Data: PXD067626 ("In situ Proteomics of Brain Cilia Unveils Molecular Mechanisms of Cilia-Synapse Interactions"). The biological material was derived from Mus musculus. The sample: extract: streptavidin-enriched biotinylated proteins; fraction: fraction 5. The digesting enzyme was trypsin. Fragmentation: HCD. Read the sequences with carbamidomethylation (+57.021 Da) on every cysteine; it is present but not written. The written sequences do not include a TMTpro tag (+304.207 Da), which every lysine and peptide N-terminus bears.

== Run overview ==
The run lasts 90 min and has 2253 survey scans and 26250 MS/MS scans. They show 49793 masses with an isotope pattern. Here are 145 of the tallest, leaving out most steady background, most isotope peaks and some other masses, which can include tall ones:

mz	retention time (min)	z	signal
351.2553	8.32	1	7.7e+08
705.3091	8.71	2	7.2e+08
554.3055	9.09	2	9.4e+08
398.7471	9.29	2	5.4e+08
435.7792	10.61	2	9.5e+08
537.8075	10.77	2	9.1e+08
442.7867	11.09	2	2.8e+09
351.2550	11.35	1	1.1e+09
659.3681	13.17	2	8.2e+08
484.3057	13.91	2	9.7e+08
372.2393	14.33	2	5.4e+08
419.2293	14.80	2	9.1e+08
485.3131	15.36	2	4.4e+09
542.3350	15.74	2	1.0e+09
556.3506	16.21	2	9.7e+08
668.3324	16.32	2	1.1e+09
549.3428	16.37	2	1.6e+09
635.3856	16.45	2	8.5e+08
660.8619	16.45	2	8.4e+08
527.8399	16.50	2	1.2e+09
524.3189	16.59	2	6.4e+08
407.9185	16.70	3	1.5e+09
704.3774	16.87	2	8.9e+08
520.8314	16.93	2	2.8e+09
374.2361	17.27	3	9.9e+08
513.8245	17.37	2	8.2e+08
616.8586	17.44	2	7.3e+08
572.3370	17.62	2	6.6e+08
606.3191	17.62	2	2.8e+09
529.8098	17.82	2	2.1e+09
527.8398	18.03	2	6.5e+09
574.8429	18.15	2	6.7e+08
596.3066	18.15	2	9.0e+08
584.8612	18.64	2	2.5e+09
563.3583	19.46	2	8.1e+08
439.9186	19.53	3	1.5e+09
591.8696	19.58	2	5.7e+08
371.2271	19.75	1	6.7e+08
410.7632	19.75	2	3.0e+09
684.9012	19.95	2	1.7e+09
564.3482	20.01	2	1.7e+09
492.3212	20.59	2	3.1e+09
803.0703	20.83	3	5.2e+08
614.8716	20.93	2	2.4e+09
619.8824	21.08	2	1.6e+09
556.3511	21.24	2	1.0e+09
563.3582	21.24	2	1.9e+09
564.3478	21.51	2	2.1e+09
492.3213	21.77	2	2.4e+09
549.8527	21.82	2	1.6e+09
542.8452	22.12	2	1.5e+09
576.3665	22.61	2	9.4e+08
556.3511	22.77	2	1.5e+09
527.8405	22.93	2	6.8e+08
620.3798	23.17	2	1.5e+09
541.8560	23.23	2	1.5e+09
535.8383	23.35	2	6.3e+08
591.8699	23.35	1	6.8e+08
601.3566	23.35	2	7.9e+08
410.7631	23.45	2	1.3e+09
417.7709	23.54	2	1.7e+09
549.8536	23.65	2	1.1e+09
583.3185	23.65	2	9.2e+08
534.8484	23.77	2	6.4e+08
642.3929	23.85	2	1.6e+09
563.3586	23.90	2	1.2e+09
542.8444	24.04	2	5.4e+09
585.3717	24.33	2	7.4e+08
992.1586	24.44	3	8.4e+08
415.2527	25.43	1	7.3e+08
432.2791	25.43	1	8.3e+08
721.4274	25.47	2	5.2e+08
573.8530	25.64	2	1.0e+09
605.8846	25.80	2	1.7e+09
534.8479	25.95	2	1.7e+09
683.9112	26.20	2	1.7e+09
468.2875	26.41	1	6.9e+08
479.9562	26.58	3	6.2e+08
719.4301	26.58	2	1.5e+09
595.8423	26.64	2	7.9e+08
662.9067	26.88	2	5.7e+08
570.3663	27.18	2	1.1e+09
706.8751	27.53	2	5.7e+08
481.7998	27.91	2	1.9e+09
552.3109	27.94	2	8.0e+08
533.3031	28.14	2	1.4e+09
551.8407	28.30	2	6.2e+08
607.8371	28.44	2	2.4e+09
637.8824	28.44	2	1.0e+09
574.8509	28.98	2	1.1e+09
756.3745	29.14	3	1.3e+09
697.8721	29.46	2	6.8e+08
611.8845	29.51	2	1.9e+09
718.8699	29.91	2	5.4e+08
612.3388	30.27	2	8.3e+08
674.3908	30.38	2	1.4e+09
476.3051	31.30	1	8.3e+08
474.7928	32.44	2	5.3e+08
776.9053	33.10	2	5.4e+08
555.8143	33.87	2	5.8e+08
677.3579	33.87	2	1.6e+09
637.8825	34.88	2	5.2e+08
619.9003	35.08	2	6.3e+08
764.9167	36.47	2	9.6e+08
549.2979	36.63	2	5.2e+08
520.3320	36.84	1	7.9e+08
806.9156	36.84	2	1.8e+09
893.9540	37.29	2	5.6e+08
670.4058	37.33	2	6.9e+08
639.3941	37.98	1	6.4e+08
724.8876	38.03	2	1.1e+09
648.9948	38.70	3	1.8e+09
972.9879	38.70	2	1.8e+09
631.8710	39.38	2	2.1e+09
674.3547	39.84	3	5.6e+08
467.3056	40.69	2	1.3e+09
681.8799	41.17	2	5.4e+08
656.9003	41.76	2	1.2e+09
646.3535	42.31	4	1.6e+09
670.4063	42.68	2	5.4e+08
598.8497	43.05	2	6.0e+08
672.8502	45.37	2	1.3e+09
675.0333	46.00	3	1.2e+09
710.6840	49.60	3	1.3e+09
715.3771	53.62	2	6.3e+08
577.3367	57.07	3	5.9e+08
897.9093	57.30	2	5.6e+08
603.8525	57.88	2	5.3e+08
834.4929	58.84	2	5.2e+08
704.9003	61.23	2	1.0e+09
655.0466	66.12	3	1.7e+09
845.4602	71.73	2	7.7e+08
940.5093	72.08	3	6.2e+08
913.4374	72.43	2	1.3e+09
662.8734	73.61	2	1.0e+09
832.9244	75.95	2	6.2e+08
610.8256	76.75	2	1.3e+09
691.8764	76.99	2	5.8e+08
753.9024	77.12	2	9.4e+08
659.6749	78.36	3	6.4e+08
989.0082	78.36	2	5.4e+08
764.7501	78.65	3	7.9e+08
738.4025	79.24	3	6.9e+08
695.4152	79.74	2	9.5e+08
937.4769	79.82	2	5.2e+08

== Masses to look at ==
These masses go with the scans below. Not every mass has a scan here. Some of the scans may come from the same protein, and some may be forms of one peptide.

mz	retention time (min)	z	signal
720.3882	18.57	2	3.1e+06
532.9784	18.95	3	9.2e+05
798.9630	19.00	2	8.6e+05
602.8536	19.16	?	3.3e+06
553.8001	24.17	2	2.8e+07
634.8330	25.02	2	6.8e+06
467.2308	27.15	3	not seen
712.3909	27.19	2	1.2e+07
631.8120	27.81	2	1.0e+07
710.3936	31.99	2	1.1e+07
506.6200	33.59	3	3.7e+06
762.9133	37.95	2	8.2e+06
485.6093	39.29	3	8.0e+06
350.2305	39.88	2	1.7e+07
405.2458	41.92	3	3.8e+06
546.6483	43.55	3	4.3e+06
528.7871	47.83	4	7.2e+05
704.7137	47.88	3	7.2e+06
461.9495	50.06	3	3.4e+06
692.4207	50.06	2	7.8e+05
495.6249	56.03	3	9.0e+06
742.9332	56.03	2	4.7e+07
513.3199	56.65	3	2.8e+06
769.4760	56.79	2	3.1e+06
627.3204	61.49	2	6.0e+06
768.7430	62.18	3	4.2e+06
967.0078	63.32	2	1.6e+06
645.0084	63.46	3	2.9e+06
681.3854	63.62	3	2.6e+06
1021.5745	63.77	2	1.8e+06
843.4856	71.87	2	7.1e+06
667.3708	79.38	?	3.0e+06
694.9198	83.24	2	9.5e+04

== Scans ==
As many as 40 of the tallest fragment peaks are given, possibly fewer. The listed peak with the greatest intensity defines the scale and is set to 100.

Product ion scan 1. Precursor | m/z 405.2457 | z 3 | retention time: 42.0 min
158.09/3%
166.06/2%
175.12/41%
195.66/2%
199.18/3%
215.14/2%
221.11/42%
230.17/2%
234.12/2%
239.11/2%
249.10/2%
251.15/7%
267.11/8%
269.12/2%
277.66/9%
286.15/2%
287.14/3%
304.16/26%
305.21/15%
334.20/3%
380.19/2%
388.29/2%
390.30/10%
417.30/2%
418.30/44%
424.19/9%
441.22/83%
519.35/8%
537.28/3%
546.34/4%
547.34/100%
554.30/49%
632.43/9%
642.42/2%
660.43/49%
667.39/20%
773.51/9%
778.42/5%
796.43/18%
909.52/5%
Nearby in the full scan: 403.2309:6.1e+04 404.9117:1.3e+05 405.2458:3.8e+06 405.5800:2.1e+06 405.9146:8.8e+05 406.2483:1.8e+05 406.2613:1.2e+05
Candidate sequences:
1. LELLHER (confidence 0.99)
From: Girdin (Ccdc88a, Q5SNZ0)
Peak annotations:
y1-NH3+	158.09
y1+	175.12
y3++	221.11
int(HE-CO)	239.11
int(HE-H2O)	249.10
int(LH)	251.15
int(HE)	267.11
y4++	277.66
y2-H2O+	286.15
y2-NH3+	287.14
y2+	304.16
tag ion	305.21
y5++	334.20
int(LHE)	380.19
a1+	390.30
b1+	418.30
y3-NH3+	424.19
y3+	441.22
a2+	519.35
y4-NH3+	537.28
b2+	547.34
y4+	554.30
a3+	632.43
b3-H2O+	642.42
b3+	660.43
y5+	667.39
b4+	773.51
y6-H2O+	778.42
y6+	796.43

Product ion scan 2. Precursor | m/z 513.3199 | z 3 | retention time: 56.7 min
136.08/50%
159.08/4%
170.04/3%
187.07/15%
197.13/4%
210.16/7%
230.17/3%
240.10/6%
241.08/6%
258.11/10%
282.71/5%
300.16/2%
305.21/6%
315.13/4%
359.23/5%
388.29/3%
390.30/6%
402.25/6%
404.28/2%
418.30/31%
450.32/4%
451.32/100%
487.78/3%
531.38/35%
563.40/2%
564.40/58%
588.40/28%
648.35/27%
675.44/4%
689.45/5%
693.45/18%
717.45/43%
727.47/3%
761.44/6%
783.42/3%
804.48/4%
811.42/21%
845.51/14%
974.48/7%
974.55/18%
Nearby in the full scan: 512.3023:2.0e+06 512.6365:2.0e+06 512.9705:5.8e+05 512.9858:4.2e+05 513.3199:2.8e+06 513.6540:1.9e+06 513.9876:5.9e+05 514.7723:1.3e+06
Candidate sequences:
1. IIGEQELK (confidence 0.99)
From: Histidine--tRNA ligase, cytoplasmic (Hars1, Q61035)
Peak annotations:
int(GE-CO)	159.08
int(GE)	187.07
int(EQ-H2O)	240.10
int(EQ)	258.11
y2++	282.71
int(IGE)	300.16
tag ion	305.21
int(GEQ)	315.13
a1+	390.30
y4-H2O++	402.25
b1+	418.30
y1+	451.32
b2+	531.38
y2+	564.40
b3+	588.40
y3-H2O+	675.44
a4+	689.45
y3+	693.45
b4+	717.45
y4-NH3+	804.48
b5+	845.51
b6+	974.55

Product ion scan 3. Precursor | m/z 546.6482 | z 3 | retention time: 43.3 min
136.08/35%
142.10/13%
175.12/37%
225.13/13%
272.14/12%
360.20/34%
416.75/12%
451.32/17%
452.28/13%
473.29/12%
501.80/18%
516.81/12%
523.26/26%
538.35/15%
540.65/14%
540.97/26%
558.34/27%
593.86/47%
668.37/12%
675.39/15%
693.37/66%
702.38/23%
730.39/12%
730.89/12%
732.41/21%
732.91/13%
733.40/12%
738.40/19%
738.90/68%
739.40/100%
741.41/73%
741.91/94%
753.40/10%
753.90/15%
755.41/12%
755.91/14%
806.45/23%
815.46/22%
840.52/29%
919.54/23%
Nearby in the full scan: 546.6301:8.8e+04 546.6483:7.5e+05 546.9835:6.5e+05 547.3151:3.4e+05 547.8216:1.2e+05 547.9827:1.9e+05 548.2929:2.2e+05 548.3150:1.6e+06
Candidate sequences:
1. REELIGIAYNR (confidence 0.99)
From: Fermitin family homolog 2 (Fermt2, Q8CIB5)
Peak annotations:
Y immonium	136.08
y1+	175.12
y2-NH3+	272.14
b3++	360.20
b4++	416.75
b5++	473.29
b6++	501.80
y4+	523.26
p-H2O+++	540.65
p-NH3+++	540.97
b7++	558.34
b8++	593.86
b9++	675.39
y6+	693.37
b3-NH3+	702.38
b10++	732.41
y7+	806.45
b4-NH3+	815.46
y8+	919.54

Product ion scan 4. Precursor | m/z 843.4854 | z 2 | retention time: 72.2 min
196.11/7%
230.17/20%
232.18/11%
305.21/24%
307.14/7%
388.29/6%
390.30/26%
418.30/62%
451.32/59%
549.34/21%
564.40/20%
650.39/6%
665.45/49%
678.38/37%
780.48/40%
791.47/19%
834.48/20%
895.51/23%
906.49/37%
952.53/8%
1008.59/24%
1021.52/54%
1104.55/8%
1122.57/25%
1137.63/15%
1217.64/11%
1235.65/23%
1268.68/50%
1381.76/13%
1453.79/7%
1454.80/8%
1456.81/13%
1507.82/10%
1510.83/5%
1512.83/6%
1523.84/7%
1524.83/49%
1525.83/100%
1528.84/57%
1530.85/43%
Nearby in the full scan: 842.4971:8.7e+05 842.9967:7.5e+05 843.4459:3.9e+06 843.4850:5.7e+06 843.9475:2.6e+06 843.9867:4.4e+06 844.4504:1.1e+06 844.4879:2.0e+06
Candidate sequences:
1. IMELDDTLK (confidence 0.99)
From: Serine/threonine-protein phosphatase 2A catalytic subunit alpha isoform (Ppp2ca, P63330) (or a close relative)
Peak annotations:
tag ion	305.21
a1+	390.30
b1+	418.30
y1+	451.32
b2+	549.34
y2+	564.40
a3+	650.39
y3+	665.45
b3+	678.38
y4+	780.48
b4+	791.47
p-H2O++	834.48
y5+	895.51
b5+	906.49
y6+	1008.59
b6+	1021.52
b7-H2O+	1104.55
b7+	1122.57
y7+	1137.63
b8-H2O+	1217.64
b8+	1235.65
y8+	1268.68

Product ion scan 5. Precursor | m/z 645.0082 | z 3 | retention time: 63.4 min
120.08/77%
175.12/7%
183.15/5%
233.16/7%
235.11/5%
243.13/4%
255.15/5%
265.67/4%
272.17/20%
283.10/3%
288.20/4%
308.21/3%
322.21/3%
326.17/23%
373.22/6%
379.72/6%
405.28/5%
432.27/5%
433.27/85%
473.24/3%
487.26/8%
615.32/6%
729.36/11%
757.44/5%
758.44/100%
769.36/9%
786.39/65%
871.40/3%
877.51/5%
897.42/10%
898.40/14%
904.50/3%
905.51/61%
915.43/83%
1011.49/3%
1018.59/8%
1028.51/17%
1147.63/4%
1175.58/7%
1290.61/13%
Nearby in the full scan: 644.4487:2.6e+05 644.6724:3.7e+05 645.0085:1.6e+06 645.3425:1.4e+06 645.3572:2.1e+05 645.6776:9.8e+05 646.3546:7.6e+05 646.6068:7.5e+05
Candidate sequences:
1. QPLDFIEGNQNTPR (confidence 0.99)
From: Inactive phospholipase C-like protein 1 (Plcl1, Q3USB7)
Peak annotations:
F immonium	120.08
y1+	175.12
int(IE)	243.13
y2-NH3+	255.15
y2+	272.17
int(PLD)	326.17
y3+	373.22
a1+	405.28
b1+	433.27
int(PLDF)	473.24
y4+	487.26
y5+	615.32
y6+	729.36
b4+	758.44
y7-NH3+	769.36
y7+	786.39
a5+	877.51
y8-H2O+	897.42
y8-NH3+	898.40
b5+	905.51
y8+	915.43
y9-NH3+	1011.49
b6+	1018.59
y9+	1028.51
b7+	1147.63
y10+	1175.58
y11+	1290.61

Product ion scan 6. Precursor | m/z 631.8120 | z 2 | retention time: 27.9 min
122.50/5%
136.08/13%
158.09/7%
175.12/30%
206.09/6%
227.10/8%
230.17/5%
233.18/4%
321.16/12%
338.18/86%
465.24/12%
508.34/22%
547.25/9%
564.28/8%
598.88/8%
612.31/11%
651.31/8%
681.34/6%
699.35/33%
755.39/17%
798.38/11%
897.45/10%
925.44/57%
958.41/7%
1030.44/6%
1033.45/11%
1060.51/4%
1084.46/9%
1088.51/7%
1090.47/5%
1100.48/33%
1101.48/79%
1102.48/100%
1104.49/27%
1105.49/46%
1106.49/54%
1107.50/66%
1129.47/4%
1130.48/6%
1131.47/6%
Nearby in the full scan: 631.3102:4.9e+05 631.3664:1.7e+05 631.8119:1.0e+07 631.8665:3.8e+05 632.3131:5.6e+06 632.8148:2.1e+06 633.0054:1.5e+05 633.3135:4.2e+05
Candidate sequences:
1. CFSPEYR (confidence 0.98)
From: Synaptic vesicle glycoprotein 2A (Sv2a, Q9JIS5)
Peak annotations:
Y immonium	136.08
y1-NH3+	158.09
y1+	175.12
y2-NH3+	321.16
y2+	338.18
b1+	465.24
y4-NH3+	547.25
y4+	564.28
b2+	612.31
y5+	651.31
b3-H2O+	681.34
b3+	699.35
y6+	798.38
a5+	897.45
b5+	925.44
a6+	1060.51
b6+	1088.51

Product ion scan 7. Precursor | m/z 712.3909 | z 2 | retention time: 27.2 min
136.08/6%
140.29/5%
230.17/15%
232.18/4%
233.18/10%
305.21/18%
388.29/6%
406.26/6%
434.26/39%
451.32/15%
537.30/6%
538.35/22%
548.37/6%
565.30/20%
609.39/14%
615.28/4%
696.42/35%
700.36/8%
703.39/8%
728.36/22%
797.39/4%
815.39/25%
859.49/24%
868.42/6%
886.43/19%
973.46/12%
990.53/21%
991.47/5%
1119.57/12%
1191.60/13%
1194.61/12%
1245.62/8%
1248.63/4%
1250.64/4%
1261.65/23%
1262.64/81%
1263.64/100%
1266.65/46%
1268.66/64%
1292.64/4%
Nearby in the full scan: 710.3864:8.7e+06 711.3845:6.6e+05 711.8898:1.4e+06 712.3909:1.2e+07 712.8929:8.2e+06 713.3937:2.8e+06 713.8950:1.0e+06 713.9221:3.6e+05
Candidate sequences:
1. EMYSASK (confidence 0.99)
From: Adenosylhomocysteinase (Ahcy, P50247)
Peak annotations:
Y immonium	136.08
tag ion	305.21
a1+	406.26
b1+	434.26
y1+	451.32
a2+	537.30
y2+	538.35
b2+	565.30
y3+	609.39
y4+	696.42
a3+	700.36
p-H2O++	703.39
b3+	728.36
b4-H2O+	797.39
b4+	815.39
y5+	859.49
b5-H2O+	868.42
b5+	886.43
b6+	973.46
y6+	990.53

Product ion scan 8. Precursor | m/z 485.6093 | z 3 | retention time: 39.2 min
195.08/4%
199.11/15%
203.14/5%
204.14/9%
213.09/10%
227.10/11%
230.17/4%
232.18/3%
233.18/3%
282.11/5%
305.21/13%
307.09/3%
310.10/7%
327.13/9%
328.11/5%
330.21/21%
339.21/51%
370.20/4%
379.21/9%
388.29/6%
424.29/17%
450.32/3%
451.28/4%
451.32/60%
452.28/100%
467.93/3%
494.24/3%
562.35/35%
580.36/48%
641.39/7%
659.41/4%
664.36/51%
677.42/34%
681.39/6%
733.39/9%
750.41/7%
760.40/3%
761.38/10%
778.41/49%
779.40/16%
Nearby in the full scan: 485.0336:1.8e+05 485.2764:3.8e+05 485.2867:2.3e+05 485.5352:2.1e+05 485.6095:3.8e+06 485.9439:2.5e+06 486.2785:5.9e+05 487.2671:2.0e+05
Candidate sequences:
1. FPDNPEK (confidence 0.99)
From: Beta-catenin-like protein 1 (Ctnnbl1, Q9CWL8)
Peak annotations:
int(PE-CO)	199.11
int(PD)	213.09
int(PE)	227.10
tag ion	305.21
int(PDN)	327.13
y3-H2O++	330.21
y3++	339.21
a1+	424.29
y1+	451.32
b1+	452.28
y2-H2O+	562.35
y2+	580.36
y3-H2O+	659.41
b3+	664.36
y3+	677.42
a4+	750.41
b4-H2O+	760.40
b4-NH3+	761.38
b4+	778.41

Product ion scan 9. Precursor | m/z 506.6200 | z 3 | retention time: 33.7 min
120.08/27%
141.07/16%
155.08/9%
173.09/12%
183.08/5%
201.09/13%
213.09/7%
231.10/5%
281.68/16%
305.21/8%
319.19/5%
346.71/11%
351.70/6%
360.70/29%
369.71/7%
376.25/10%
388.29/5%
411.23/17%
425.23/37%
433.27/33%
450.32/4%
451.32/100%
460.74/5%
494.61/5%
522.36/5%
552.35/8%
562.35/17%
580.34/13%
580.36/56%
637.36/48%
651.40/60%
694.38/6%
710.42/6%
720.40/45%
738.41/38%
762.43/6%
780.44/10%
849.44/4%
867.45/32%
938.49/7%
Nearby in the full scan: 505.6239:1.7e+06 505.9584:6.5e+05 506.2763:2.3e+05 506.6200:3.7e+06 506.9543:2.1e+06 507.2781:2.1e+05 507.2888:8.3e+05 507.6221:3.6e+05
Candidate sequences:
1. AGFGTEAEK (confidence 0.99)
From: Isoform 2 of Serine/threonine-protein kinase TAO2 (Taok2, Q6ZQ29-2) (or a close relative)
Peak annotations:
F immonium	120.08
int(EA-CO)	173.09
int(EA-H2O)	183.08
int(EA)	201.09
int(TE-H2O)	213.09
int(TE)	231.10
y2-H2O++	281.68
tag ion	305.21
b1+	376.25
b2+	433.27
y1+	451.32
a3+	552.35
y2-H2O+	562.35
b3+	580.34
y2+	580.36
b4+	637.36
y3+	651.40
a5+	710.42
b5-H2O+	720.40
b5+	738.41
y4-H2O+	762.43
y4+	780.44
b6-H2O+	849.44
b6+	867.45
b7+	938.49

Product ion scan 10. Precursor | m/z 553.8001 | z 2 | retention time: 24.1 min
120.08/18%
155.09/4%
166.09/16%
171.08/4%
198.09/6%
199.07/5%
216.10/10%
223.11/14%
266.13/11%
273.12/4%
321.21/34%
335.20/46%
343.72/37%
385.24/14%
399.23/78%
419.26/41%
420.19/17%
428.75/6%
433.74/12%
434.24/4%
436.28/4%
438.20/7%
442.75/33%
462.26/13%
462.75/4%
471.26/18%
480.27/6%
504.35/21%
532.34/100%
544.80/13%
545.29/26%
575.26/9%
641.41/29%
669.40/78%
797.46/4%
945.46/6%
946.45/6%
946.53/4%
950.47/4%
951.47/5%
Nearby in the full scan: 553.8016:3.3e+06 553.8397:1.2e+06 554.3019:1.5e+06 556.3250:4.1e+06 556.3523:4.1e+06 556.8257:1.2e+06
Candidate sequences: unidentified

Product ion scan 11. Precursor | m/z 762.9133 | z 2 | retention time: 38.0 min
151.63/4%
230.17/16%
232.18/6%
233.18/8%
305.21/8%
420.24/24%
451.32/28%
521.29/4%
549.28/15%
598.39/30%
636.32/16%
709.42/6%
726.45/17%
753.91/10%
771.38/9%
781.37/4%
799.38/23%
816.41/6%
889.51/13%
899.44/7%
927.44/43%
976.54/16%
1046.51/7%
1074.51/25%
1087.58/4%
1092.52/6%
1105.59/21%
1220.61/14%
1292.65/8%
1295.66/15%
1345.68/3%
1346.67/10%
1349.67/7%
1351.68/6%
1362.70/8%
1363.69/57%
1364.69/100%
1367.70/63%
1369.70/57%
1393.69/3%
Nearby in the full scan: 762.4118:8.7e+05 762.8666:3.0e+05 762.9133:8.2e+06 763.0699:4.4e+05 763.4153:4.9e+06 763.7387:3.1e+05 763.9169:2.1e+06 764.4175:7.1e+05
Candidate sequences:
1. DESYQFK (confidence 0.99)
From: Protein rogdi homolog (Rogdi, Q3TDK6)
Peak annotations:
tag ion	305.21
b1+	420.24
y1+	451.32
a2+	521.29
b2+	549.28
y2+	598.39
b3+	636.32
y3-NH3+	709.42
y3+	726.45
p-H2O++	753.91
a4+	771.38
b4-H2O+	781.37
b4+	799.38
y4+	889.51
a5+	899.44
b5+	927.44
y5+	976.54
a6+	1046.51
b6+	1074.51
y6-H2O+	1087.58
y6+	1105.59

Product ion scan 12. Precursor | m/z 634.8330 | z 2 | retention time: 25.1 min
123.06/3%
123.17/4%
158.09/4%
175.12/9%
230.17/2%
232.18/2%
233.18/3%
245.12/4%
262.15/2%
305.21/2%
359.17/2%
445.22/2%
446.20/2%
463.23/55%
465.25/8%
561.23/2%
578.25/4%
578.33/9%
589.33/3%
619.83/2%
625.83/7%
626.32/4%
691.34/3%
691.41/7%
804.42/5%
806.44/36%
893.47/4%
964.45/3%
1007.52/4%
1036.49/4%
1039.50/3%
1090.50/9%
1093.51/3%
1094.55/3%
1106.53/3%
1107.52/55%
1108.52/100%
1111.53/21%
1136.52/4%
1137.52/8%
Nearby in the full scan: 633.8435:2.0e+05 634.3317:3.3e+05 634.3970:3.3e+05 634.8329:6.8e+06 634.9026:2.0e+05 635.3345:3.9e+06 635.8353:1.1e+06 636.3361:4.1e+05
Candidate sequences:
1. CLLDSNSR (confidence 0.99)
From: Gamma-tubulin complex component 3 (Tubgcp3, P58854)
Peak annotations:
y1-NH3+	158.09
y1+	175.12
y2-NH3+	245.12
y2+	262.15
tag ion	305.21
y3-NH3+	359.17
y4-H2O+	445.22
y4-NH3+	446.20
y4+	463.23
b1+	465.25
y5-NH3+	561.23
y5+	578.25
b2+	578.33
p-H2O++	625.83
p-NH3++	626.32
y6+	691.34
b3+	691.41
y7+	804.42
b4+	806.44
b5+	893.47
b6+	1007.52
b7+	1094.55

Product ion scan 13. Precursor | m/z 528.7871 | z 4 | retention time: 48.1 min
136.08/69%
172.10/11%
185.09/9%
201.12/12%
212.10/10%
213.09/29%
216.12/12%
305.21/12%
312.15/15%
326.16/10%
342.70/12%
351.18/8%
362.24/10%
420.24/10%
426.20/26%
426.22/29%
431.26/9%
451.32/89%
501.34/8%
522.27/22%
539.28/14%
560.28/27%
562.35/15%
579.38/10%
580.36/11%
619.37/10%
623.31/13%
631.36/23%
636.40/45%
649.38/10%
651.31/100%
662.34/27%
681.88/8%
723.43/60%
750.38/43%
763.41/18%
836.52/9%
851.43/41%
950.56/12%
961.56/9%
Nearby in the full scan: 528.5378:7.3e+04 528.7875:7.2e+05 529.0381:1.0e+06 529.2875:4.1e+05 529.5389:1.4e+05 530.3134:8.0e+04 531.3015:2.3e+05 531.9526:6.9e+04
Candidate sequences:
1. GCEVTPDVNISGQK (confidence 0.99)
From: Fermitin family homolog 2 (Fermt2, Q8CIB5)
Peak annotations:
int(PD-CO)	185.09
int(VT)	201.12
int(PD)	213.09
tag ion	305.21
int(PDV)	312.15
b1+	362.24
int(PDVN)	426.20
y1+	451.32
b2+	522.27
int(PDVNI)	539.28
y2-NH3+	562.35
y2+	579.38
y3-NH3+	619.37
a3+	623.31
y9++	631.36
y3+	636.40
b3+	651.31
y10++	681.88
y4+	723.43
b4+	750.38
y5+	836.52
b5+	851.43
y6+	950.56

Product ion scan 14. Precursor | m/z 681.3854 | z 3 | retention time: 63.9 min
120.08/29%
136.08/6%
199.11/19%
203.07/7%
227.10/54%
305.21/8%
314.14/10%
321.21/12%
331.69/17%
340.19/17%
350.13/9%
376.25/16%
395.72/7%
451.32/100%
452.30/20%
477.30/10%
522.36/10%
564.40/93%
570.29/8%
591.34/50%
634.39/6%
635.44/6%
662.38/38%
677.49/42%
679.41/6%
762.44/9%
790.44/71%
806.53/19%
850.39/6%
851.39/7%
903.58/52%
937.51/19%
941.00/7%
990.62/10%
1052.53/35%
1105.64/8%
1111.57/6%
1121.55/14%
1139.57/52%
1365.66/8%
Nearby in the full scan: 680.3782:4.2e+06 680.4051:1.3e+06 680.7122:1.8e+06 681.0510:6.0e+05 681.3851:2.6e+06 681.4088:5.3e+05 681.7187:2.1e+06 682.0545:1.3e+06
Candidate sequences:
1. ATNAQFDSPEILK (confidence 0.99)
From: Gamma-tubulin complex component 3 (Tubgcp3, P58854)
Peak annotations:
F immonium	120.08
int(PE-CO)	199.11
int(DS)	203.07
int(PE)	227.10
tag ion	305.21
int(SPE)	314.14
int(PEI)	340.19
int(FDS)	350.13
b1+	376.25
y1+	451.32
y5++	452.30
b2+	477.30
y2+	564.40
b3+	591.34
a4+	634.39
b4+	662.38
y3+	677.49
a5+	762.44
b5+	790.44
y4+	806.53
y5+	903.58
b6+	937.51
y6+	990.62
b7+	1052.53
y7+	1105.64
a8+	1111.57
b8-H2O+	1121.55
b8+	1139.57
b10+	1365.66

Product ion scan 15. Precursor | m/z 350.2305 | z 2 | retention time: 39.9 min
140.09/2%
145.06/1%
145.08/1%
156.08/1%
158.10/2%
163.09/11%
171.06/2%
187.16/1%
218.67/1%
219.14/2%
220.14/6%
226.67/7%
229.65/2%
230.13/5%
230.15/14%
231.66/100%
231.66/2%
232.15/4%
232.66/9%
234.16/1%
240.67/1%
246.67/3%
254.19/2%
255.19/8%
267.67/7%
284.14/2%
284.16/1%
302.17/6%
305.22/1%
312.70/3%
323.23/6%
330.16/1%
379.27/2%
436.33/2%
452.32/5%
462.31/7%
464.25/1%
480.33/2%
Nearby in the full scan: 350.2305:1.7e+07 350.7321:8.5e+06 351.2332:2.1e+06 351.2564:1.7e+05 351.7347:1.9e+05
Candidate sequences: no confident match

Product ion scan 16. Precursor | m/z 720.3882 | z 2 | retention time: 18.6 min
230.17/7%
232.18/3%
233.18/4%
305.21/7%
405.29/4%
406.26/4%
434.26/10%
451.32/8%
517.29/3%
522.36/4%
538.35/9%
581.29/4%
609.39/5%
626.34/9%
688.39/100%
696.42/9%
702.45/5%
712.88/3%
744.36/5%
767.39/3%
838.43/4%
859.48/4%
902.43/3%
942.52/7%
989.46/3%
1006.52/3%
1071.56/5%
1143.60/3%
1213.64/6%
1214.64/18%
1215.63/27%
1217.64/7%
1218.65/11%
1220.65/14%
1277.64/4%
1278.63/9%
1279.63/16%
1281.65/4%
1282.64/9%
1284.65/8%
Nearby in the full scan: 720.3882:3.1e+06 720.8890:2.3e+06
Compared with scan 7, this peptide measures about 15.99 Da heavier. The peaks in common include that scan's b1+, y1+, y2+, y3+, y4+ and y5+. Shifted by that mass: that scan's b2+ to 581.29, b3+ to 744.36, b5+ to 902.43, b6+ to 989.46, y6+ to 1006.52.
Candidate sequences:
1. EM(+15.99)YSASK (confidence 0.99)
From: Adenosylhomocysteinase (Ahcy, P50247)
Peak annotations:
tag ion	305.21
a1+	406.26
b1+	434.26
y1+	451.32
b2-CH4SO+	517.29
y2+	538.35
b2+	581.29
y3+	609.39
p-CH4SO++	688.39
y4+	696.42
b3+	744.36
b4-CH4SO+	767.39
b5-CH4SO+	838.43
y5+	859.48
b5+	902.43
y6-CH4SO+	942.52
b6+	989.46
y6+	1006.52

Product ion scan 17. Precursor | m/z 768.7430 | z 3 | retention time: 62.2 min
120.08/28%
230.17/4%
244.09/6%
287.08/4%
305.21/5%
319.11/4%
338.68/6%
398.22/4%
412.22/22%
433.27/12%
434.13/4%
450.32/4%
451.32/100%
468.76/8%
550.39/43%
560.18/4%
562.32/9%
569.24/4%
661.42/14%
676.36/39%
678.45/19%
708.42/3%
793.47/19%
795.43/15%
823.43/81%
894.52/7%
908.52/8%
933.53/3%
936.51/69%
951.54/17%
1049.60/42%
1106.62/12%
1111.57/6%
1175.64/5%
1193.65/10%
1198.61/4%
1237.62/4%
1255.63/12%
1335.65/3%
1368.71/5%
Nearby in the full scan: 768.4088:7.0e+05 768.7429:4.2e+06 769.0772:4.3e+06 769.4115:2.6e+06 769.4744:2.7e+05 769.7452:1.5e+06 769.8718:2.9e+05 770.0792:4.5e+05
Candidate sequences:
1. QENFILGSCGTDQVK (confidence 0.99)
From: Protein rogdi homolog (Rogdi, Q3TDK6)
Peak annotations:
F immonium	120.08
int(EN)	244.09
tag ion	305.21
int(CGT)	319.11
b1+	433.27
int(CGTD)	434.13
y1+	451.32
y2+	550.39
b2+	562.32
y3-NH3+	661.42
b3+	676.36
y3+	678.45
y4+	793.47
a4+	795.43
b4+	823.43
y5+	894.52
a5+	908.52
y6-H2O+	933.53
b5+	936.51
y6+	951.54
b6+	1049.60
b7+	1106.62
y7+	1111.57
b8-H2O+	1175.64
b8+	1193.65
y8+	1198.61
y9-H2O+	1237.62
y9+	1255.63
y10+	1368.71

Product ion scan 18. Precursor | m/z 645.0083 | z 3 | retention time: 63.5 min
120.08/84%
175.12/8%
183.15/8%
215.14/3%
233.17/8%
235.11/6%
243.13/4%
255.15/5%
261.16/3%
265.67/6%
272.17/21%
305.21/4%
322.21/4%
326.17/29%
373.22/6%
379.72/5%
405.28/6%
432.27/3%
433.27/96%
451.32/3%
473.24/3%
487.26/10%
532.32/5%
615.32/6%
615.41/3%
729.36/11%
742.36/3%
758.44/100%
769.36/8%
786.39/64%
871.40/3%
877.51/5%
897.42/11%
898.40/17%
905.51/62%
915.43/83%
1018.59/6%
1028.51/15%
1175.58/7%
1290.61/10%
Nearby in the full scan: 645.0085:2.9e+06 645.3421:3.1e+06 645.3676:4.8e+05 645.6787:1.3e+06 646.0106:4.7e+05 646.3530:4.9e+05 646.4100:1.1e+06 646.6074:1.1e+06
The same precursor as scan 5 and at about the same time. Shared peaks include that scan's y4+, y5+, y6+, y7+, y8+, y9+, y10+ and y11+.
Candidate sequences:
1. QPLDFIEGNQNTPR (confidence 0.99)
From: Inactive phospholipase C-like protein 1 (Plcl1, Q3USB7)
Peak annotations:
F immonium	120.08
y1+	175.12
int(IE-CO)	215.14
int(FI-CO)	233.17
int(IE)	243.13
y2-NH3+	255.15
int(FI)	261.16
y2+	272.17
tag ion	305.21
int(PLD)	326.17
y3+	373.22
a1+	405.28
b1+	433.27
int(PLDF)	473.24
y4+	487.26
y5+	615.32
a3+	615.41
y6+	729.36
y13-NH3++	742.36
b4+	758.44
y7-NH3+	769.36
y7+	786.39
a5+	877.51
y8-H2O+	897.42
y8-NH3+	898.40
b5+	905.51
y8+	915.43
b6+	1018.59
y9+	1028.51
y10+	1175.58
y11+	1290.61

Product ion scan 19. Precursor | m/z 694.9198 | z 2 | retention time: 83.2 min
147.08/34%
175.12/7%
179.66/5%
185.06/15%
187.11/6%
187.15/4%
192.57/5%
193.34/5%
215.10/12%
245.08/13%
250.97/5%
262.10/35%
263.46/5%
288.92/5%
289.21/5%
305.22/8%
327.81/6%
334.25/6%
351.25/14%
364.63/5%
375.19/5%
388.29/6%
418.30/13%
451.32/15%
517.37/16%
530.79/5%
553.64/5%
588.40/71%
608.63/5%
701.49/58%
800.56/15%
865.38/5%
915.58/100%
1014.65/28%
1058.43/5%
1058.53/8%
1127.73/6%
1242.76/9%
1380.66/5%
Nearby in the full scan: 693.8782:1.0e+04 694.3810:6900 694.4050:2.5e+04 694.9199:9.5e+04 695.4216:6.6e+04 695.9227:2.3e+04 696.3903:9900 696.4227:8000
Candidate sequences:
1. LVAIVDVIDQ (confidence 0.99)
From: Large ribosomal subunit protein eL14 (Rpl14, Q9CR57)
Peak annotations:
y1+	147.08
int(VD-CO)	187.11
int(VD)	215.10
y2-NH3+	245.08
y2+	262.10
tag ion	305.22
y3+	375.19
b1+	418.30
b2+	517.37
b3+	588.40
b4+	701.49
b5+	800.56
b6+	915.58
b7+	1014.65
b8+	1127.73
b9+	1242.76

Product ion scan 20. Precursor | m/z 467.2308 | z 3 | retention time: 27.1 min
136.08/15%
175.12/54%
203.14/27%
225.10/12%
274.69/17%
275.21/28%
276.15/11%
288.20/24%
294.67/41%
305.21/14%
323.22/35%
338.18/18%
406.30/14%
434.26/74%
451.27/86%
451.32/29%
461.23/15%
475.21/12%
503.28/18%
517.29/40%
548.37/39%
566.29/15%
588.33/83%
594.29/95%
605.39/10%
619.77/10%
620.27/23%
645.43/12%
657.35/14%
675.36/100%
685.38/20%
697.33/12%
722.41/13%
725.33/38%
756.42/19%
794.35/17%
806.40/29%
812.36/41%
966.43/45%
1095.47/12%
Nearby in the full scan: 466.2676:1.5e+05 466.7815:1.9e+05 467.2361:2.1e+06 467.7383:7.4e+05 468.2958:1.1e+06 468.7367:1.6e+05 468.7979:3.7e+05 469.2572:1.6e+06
Candidate sequences:
1. ECMSHYLR (confidence 0.99)
From: Gamma-tubulin complex component 3 (Tubgcp3, P58854)
Peak annotations:
Y immonium	136.08
y1+	175.12
int(SH)	225.10
y2+	288.20
y4++	294.67
tag ion	305.21
y5++	338.18
b1+	434.26
y3+	451.27
p-H2O+++	461.23
b5++	475.21
a2+	566.29
y4+	588.33
b2+	594.29
y5-H2O+	657.35
y5+	675.36
a3+	697.33
b3+	725.33
b4-H2O+	794.35
y6+	806.40
b4+	812.36
y7+	966.43

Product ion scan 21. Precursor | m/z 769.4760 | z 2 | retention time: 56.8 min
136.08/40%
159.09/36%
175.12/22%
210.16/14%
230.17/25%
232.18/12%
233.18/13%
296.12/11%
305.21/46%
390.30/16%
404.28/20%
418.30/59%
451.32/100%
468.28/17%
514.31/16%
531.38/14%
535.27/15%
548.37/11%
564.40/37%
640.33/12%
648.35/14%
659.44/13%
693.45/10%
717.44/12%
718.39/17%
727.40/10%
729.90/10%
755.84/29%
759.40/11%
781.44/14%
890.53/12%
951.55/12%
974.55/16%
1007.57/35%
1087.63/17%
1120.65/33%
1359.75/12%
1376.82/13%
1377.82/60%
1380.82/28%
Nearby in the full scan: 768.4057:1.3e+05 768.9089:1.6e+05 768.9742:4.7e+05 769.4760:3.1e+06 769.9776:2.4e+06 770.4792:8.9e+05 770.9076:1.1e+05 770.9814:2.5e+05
The same neutral mass as scan 2, at another charge and at about the same time. Shared peaks include scan 2's b1+, b2+, b4+, b6+, y1+, y2+ and y3+.
Candidate sequences:
1. IIGEQELK (confidence 0.99)
From: Histidine--tRNA ligase, cytoplasmic (Hars1, Q61035)
Peak annotations:
tag ion	305.21
a1+	390.30
b1+	418.30
y1+	451.32
b2+	531.38
y2+	564.40
y3+	693.45
b4+	717.44
b6+	974.55
y6+	1007.57
b7+	1087.63
y7+	1120.65

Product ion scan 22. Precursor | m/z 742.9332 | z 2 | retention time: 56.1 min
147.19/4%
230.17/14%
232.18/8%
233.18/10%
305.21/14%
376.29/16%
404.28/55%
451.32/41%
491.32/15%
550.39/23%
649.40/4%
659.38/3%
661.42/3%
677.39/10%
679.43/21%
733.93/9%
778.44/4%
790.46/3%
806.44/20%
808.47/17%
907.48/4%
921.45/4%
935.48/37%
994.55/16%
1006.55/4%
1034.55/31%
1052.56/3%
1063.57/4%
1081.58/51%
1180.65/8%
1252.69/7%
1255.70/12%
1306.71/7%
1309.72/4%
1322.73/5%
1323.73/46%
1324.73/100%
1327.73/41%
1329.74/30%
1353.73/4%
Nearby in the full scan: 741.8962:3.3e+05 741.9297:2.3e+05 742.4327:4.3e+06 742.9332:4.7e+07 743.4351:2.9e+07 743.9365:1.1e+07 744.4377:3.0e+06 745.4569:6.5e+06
Candidate sequences:
1. VSWEEVK (confidence 0.99)
From: Histidine--tRNA ligase, cytoplasmic (Hars1, Q61035)
Peak annotations:
tag ion	305.21
a1+	376.29
b1+	404.28
y1+	451.32
b2+	491.32
y2+	550.39
a3+	649.40
b3-H2O+	659.38
y3-H2O+	661.42
b3+	677.39
y3+	679.43
p-H2O++	733.93
a4+	778.44
y4-H2O+	790.46
b4+	806.44
y4+	808.47
a5+	907.48
b5+	935.48
y5+	994.55
a6+	1006.55
b6+	1034.55
y6-H2O+	1063.57
y6+	1081.58

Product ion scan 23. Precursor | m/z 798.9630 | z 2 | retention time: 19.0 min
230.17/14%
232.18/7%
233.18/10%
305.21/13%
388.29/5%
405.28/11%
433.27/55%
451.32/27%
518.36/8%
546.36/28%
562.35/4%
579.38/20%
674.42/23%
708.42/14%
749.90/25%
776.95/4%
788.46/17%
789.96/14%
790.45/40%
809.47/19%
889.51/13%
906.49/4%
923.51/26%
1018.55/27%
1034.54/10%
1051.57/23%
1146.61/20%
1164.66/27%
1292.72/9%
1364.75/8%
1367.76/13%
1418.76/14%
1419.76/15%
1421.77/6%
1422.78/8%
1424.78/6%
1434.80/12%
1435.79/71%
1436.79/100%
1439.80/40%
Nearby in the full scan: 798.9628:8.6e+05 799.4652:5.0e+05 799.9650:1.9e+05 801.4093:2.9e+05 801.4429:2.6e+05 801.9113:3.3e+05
Candidate sequences:
1. QIQNTEQK (confidence 0.99)
From: Cilia- and flagella-associated protein 36 (Cfap36, Q8C6E0)
Peak annotations:
tag ion	305.21
a1+	405.28
b1+	433.27
y1+	451.32
a2+	518.36
b2+	546.36
y2-NH3+	562.35
y2+	579.38
b3+	674.42
y3+	708.42
b4+	788.46
p-H2O++	789.96
p-NH3++	790.45
y4+	809.47
b5+	889.51
y5-NH3+	906.49
y5+	923.51
b6+	1018.55
y6-NH3+	1034.54
y6+	1051.57
b7+	1146.61
y7+	1164.66

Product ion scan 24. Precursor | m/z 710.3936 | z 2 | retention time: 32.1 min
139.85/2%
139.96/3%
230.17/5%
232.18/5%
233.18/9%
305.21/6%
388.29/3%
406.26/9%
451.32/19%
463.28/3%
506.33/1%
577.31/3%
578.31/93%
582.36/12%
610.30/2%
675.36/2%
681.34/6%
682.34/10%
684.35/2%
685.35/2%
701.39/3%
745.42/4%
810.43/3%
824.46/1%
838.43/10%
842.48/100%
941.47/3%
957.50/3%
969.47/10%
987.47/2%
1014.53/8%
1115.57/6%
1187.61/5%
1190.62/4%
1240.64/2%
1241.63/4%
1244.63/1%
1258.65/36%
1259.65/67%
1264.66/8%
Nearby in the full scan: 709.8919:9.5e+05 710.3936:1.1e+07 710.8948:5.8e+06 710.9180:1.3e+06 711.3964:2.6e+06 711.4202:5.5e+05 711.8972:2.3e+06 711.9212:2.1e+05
Candidate sequences:
1. TGDPYMK (confidence 0.99)
From: Gamma-tubulin complex component 3 (Tubgcp3, P58854)
Peak annotations:
tag ion	305.21
b1+	406.26
y1+	451.32
b2+	463.28
b3+	578.31
y2+	582.36
b4+	675.36
p-H2O++	701.39
y3+	745.42
a5+	810.43
y4-H2O+	824.46
b5+	838.43
y4+	842.48
a6+	941.47
y5+	957.50
b6+	969.47
y6+	1014.53

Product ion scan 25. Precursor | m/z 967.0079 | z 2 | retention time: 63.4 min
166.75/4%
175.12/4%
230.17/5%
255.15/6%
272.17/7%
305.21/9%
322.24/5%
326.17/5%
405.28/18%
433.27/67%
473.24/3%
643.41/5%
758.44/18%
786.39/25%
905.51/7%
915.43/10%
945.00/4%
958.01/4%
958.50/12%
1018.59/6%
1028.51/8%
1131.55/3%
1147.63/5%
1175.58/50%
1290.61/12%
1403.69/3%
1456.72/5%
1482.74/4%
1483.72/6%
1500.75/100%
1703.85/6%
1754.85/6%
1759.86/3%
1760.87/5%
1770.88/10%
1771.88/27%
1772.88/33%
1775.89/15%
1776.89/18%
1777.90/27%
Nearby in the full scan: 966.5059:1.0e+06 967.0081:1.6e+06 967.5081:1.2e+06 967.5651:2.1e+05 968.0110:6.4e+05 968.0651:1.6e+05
The same neutral mass as scan 5, in a different charge state and at about the same time. Shared peaks include scan 5's b7+, y1+, y2+, y7+, y8+, y9+, y10+ and y11+.
Candidate sequences:
1. QPLDFIEGNQNTPR (confidence 0.99)
From: Inactive phospholipase C-like protein 1 (Plcl1, Q3USB7)
Peak annotations:
y1+	175.12
y2-NH3+	255.15
y2+	272.17
tag ion	305.21
int(PLD)	326.17
a1+	405.28
b1+	433.27
int(PLDF)	473.24
b3+	643.41
b4+	758.44
y7+	786.39
b5+	905.51
y8+	915.43
p-H2O++	958.01
p-NH3++	958.50
b6+	1018.59
y9+	1028.51
b7+	1147.63
y10+	1175.58
y11+	1290.61
y12+	1403.69
y13-H2O+	1482.74
y13-NH3+	1483.72
y13+	1500.75

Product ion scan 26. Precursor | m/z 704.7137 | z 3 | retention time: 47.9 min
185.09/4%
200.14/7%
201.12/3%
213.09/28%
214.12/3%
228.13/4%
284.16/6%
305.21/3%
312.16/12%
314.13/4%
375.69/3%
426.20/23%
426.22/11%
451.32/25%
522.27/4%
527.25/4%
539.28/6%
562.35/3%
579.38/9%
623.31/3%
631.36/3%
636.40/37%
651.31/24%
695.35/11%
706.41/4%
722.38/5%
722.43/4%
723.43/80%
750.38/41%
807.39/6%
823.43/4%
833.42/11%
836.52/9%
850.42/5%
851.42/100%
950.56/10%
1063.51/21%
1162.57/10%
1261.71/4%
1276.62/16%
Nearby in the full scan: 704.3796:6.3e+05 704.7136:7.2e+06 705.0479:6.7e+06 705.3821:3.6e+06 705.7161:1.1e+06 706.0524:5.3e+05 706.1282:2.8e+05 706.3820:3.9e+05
Same neutral mass as scan 13, in a different charge state and at about the same time. Recurring here: that scan's b5+, y1+, y2+, y3+, y4+, y5+, y6+ and y9++.
Candidate sequences:
1. GCEVTPDVNISGQK (confidence 0.99)
From: Fermitin family homolog 2 (Fermt2, Q8CIB5)
Peak annotations:
int(PD-CO)	185.09
int(NI-CO)	200.14
int(VT)	201.12
int(PD)	213.09
int(VN)	214.12
int(NI)	228.13
tag ion	305.21
int(PDV)	312.16
int(TPD)	314.13
int(PDVN)	426.20
y1+	451.32
b2+	522.27
int(PDVNI)	539.28
y2-NH3+	562.35
y2+	579.38
a3+	623.31
y9++	631.36
y3+	636.40
b3+	651.31
y4-NH3+	706.41
a4+	722.38
y4+	723.43
b4+	750.38
a5+	823.43
b5-H2O+	833.42
y5+	836.52
b5+	851.42
y6+	950.56
b7+	1063.51
b8+	1162.57
y9+	1261.71
b9+	1276.62

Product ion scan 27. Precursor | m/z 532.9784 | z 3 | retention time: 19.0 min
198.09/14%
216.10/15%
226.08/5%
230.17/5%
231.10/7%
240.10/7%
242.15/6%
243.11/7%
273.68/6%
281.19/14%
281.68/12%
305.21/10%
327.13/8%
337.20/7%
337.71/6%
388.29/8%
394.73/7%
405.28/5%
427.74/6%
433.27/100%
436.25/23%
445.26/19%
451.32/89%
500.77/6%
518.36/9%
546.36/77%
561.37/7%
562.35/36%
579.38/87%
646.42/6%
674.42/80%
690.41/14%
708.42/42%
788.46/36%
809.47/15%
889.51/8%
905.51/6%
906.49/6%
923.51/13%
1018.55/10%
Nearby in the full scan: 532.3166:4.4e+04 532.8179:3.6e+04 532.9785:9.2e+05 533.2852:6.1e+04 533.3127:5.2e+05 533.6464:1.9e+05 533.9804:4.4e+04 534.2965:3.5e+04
The same neutral mass as scan 23, in a different charge state and at about the same time. The peaks in common include scan 23's b4+, b5+, b6+, y1+, y2+, y3+, y4+ and y5+.
Candidate sequences:
1. QIQNTEQK (confidence 0.99)
From: Cilia- and flagella-associated protein 36 (Cfap36, Q8C6E0)
Peak annotations:
int(NT-H2O)	198.09
int(NT)	216.10
int(TE)	231.10
int(IQ)	242.15
int(QN)	243.11
y2-NH3++	281.68
tag ion	305.21
a1+	405.28
b1+	433.27
y1+	451.32
a2+	518.36
b2+	546.36
y2-H2O+	561.37
y2-NH3+	562.35
y2+	579.38
a3+	646.42
b3+	674.42
y3-H2O+	690.41
y3+	708.42
b4+	788.46
y4+	809.47
b5+	889.51
y5-H2O+	905.51
y5-NH3+	906.49
y5+	923.51
b6+	1018.55

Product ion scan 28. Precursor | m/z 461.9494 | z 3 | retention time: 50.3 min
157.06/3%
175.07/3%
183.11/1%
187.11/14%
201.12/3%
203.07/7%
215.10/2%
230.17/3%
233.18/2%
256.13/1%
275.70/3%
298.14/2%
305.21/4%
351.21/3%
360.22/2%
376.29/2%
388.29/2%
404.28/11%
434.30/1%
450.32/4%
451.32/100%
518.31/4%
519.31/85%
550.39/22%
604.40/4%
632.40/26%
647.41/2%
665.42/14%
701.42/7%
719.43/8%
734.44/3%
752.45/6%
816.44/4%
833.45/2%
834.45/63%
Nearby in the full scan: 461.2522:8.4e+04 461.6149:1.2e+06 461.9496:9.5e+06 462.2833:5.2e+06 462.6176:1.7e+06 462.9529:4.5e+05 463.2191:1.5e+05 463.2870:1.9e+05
Candidate sequences:
1. VDISDVK (confidence 0.99)
From: Large ribosomal subunit protein eL6 (Rpl6, P47911)
Peak annotations:
int(SD-CO)	175.07
int(IS-H2O)	183.11
int(DV-CO)	187.11
int(IS)	201.12
int(SD)	203.07
int(DV)	215.10
y2++	275.70
tag ion	305.21
a1+	376.29
b1+	404.28
y1-NH3+	434.30
y1+	451.32
b2+	519.31
y2+	550.39
a3+	604.40
b3+	632.40
y3-H2O+	647.41
y3+	665.42
b4-H2O+	701.42
b4+	719.43
y4-H2O+	734.44
y4+	752.45
b5-H2O+	816.44
b5+	834.45

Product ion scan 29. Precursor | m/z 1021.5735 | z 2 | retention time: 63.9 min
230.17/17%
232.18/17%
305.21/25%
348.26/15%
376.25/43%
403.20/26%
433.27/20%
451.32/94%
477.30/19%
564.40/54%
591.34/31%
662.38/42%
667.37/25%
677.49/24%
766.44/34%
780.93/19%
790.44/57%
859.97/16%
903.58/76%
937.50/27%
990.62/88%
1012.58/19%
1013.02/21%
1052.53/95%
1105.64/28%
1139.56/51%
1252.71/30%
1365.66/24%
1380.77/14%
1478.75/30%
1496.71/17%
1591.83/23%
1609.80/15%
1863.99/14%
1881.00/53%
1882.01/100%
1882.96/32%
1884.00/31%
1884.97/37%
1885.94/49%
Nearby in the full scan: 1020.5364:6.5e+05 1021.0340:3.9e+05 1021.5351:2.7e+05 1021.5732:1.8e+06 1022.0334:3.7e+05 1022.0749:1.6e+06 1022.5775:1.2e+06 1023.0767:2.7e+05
The same neutral mass as scan 14, at another charge and at about the same time. The peaks in common include scan 14's b8+, b10+, y1+, y2+, y3+, y5+, y6+ and y7+.
Candidate sequences:
1. ATNAQFDSPEILK (confidence 0.99)
From: Gamma-tubulin complex component 3 (Tubgcp3, P58854)
Peak annotations:
tag ion	305.21
a1+	348.26
b1+	376.25
y1+	451.32
b2+	477.30
y2+	564.40
b3+	591.34
b4+	662.38
y3+	677.49
b5+	790.44
y5+	903.58
b6+	937.50
y6+	990.62
b7+	1052.53
y7+	1105.64
b8+	1139.56
y8+	1252.71
b10+	1365.66
y9+	1380.77
b11+	1478.75
b12+	1591.83

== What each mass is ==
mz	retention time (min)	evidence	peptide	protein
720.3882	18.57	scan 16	EM(+15.99)YSASK	Ahcy
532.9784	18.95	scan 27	QIQNTEQK	Cfap36
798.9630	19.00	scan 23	QIQNTEQK	Cfap36
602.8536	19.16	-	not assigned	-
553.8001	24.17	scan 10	not assigned	-
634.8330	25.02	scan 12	CLLDSNSR	Tubgcp3
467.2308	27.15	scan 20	ECMSHYLR	Tubgcp3
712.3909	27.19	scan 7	EMYSASK	Ahcy
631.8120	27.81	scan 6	CFSPEYR	Sv2a
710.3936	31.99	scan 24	TGDPYMK	Tubgcp3
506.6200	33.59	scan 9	AGFGTEAEK	Taok2 (or a close relative)
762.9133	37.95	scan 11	DESYQFK	Rogdi
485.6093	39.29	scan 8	FPDNPEK	Ctnnbl1
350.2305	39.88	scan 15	not assigned	-
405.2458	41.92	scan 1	LELLHER	Ccdc88a
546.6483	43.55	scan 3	REELIGIAYNR	Fermt2
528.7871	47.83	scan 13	GCEVTPDVNISGQK	Fermt2
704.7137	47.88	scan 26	GCEVTPDVNISGQK	Fermt2
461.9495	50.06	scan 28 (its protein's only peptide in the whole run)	VDISDVK	Rpl6 (rests on one peptide)
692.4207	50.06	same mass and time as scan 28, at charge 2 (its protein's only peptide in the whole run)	VDISDVK	Rpl6 (rests on one peptide)
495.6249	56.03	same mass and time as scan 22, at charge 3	VSWEEVK	Hars1
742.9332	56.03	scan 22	VSWEEVK	Hars1
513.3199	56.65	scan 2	IIGEQELK	Hars1
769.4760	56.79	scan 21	IIGEQELK	Hars1
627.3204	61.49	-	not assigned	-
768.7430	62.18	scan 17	QENFILGSCGTDQVK	Rogdi
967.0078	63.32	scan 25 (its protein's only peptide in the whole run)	QPLDFIEGNQNTPR	Plcl1 (rests on one peptide)
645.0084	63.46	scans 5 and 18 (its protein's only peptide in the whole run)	QPLDFIEGNQNTPR	Plcl1 (rests on one peptide)
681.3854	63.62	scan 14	ATNAQFDSPEILK	Tubgcp3
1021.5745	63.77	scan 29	ATNAQFDSPEILK	Tubgcp3
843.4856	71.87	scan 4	IMELDDTLK	Ppp2ca (or a close relative)
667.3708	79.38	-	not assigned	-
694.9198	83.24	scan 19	LVAIVDVIDQ	Rpl14

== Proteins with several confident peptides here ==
- Scans 2, 21 and 22: 2 peptides of Histidine--tRNA ligase, cytoplasmic (Hars1, Q61035). These scans cover residues 244-250 and 465-472 of its 509 residues.
- Scans 3, 13 and 26: 2 peptides of Fermitin family homolog 2 (Fermt2, Q8CIB5). These scans cover residues 425-438 and 582-592 of its 680 residues.
- Scans 11 and 17: 2 peptides of Protein rogdi homolog (Rogdi, Q3TDK6). These scans cover residues 58-72 and 131-137 of its 287 residues.
- Scans 12, 14, 20, 24 and 29: 4 peptides of Gamma-tubulin complex component 3 (Tubgcp3, P58854). These scans cover residues 404-410, 605-617, 653-660 and 760-767 of its 905 residues.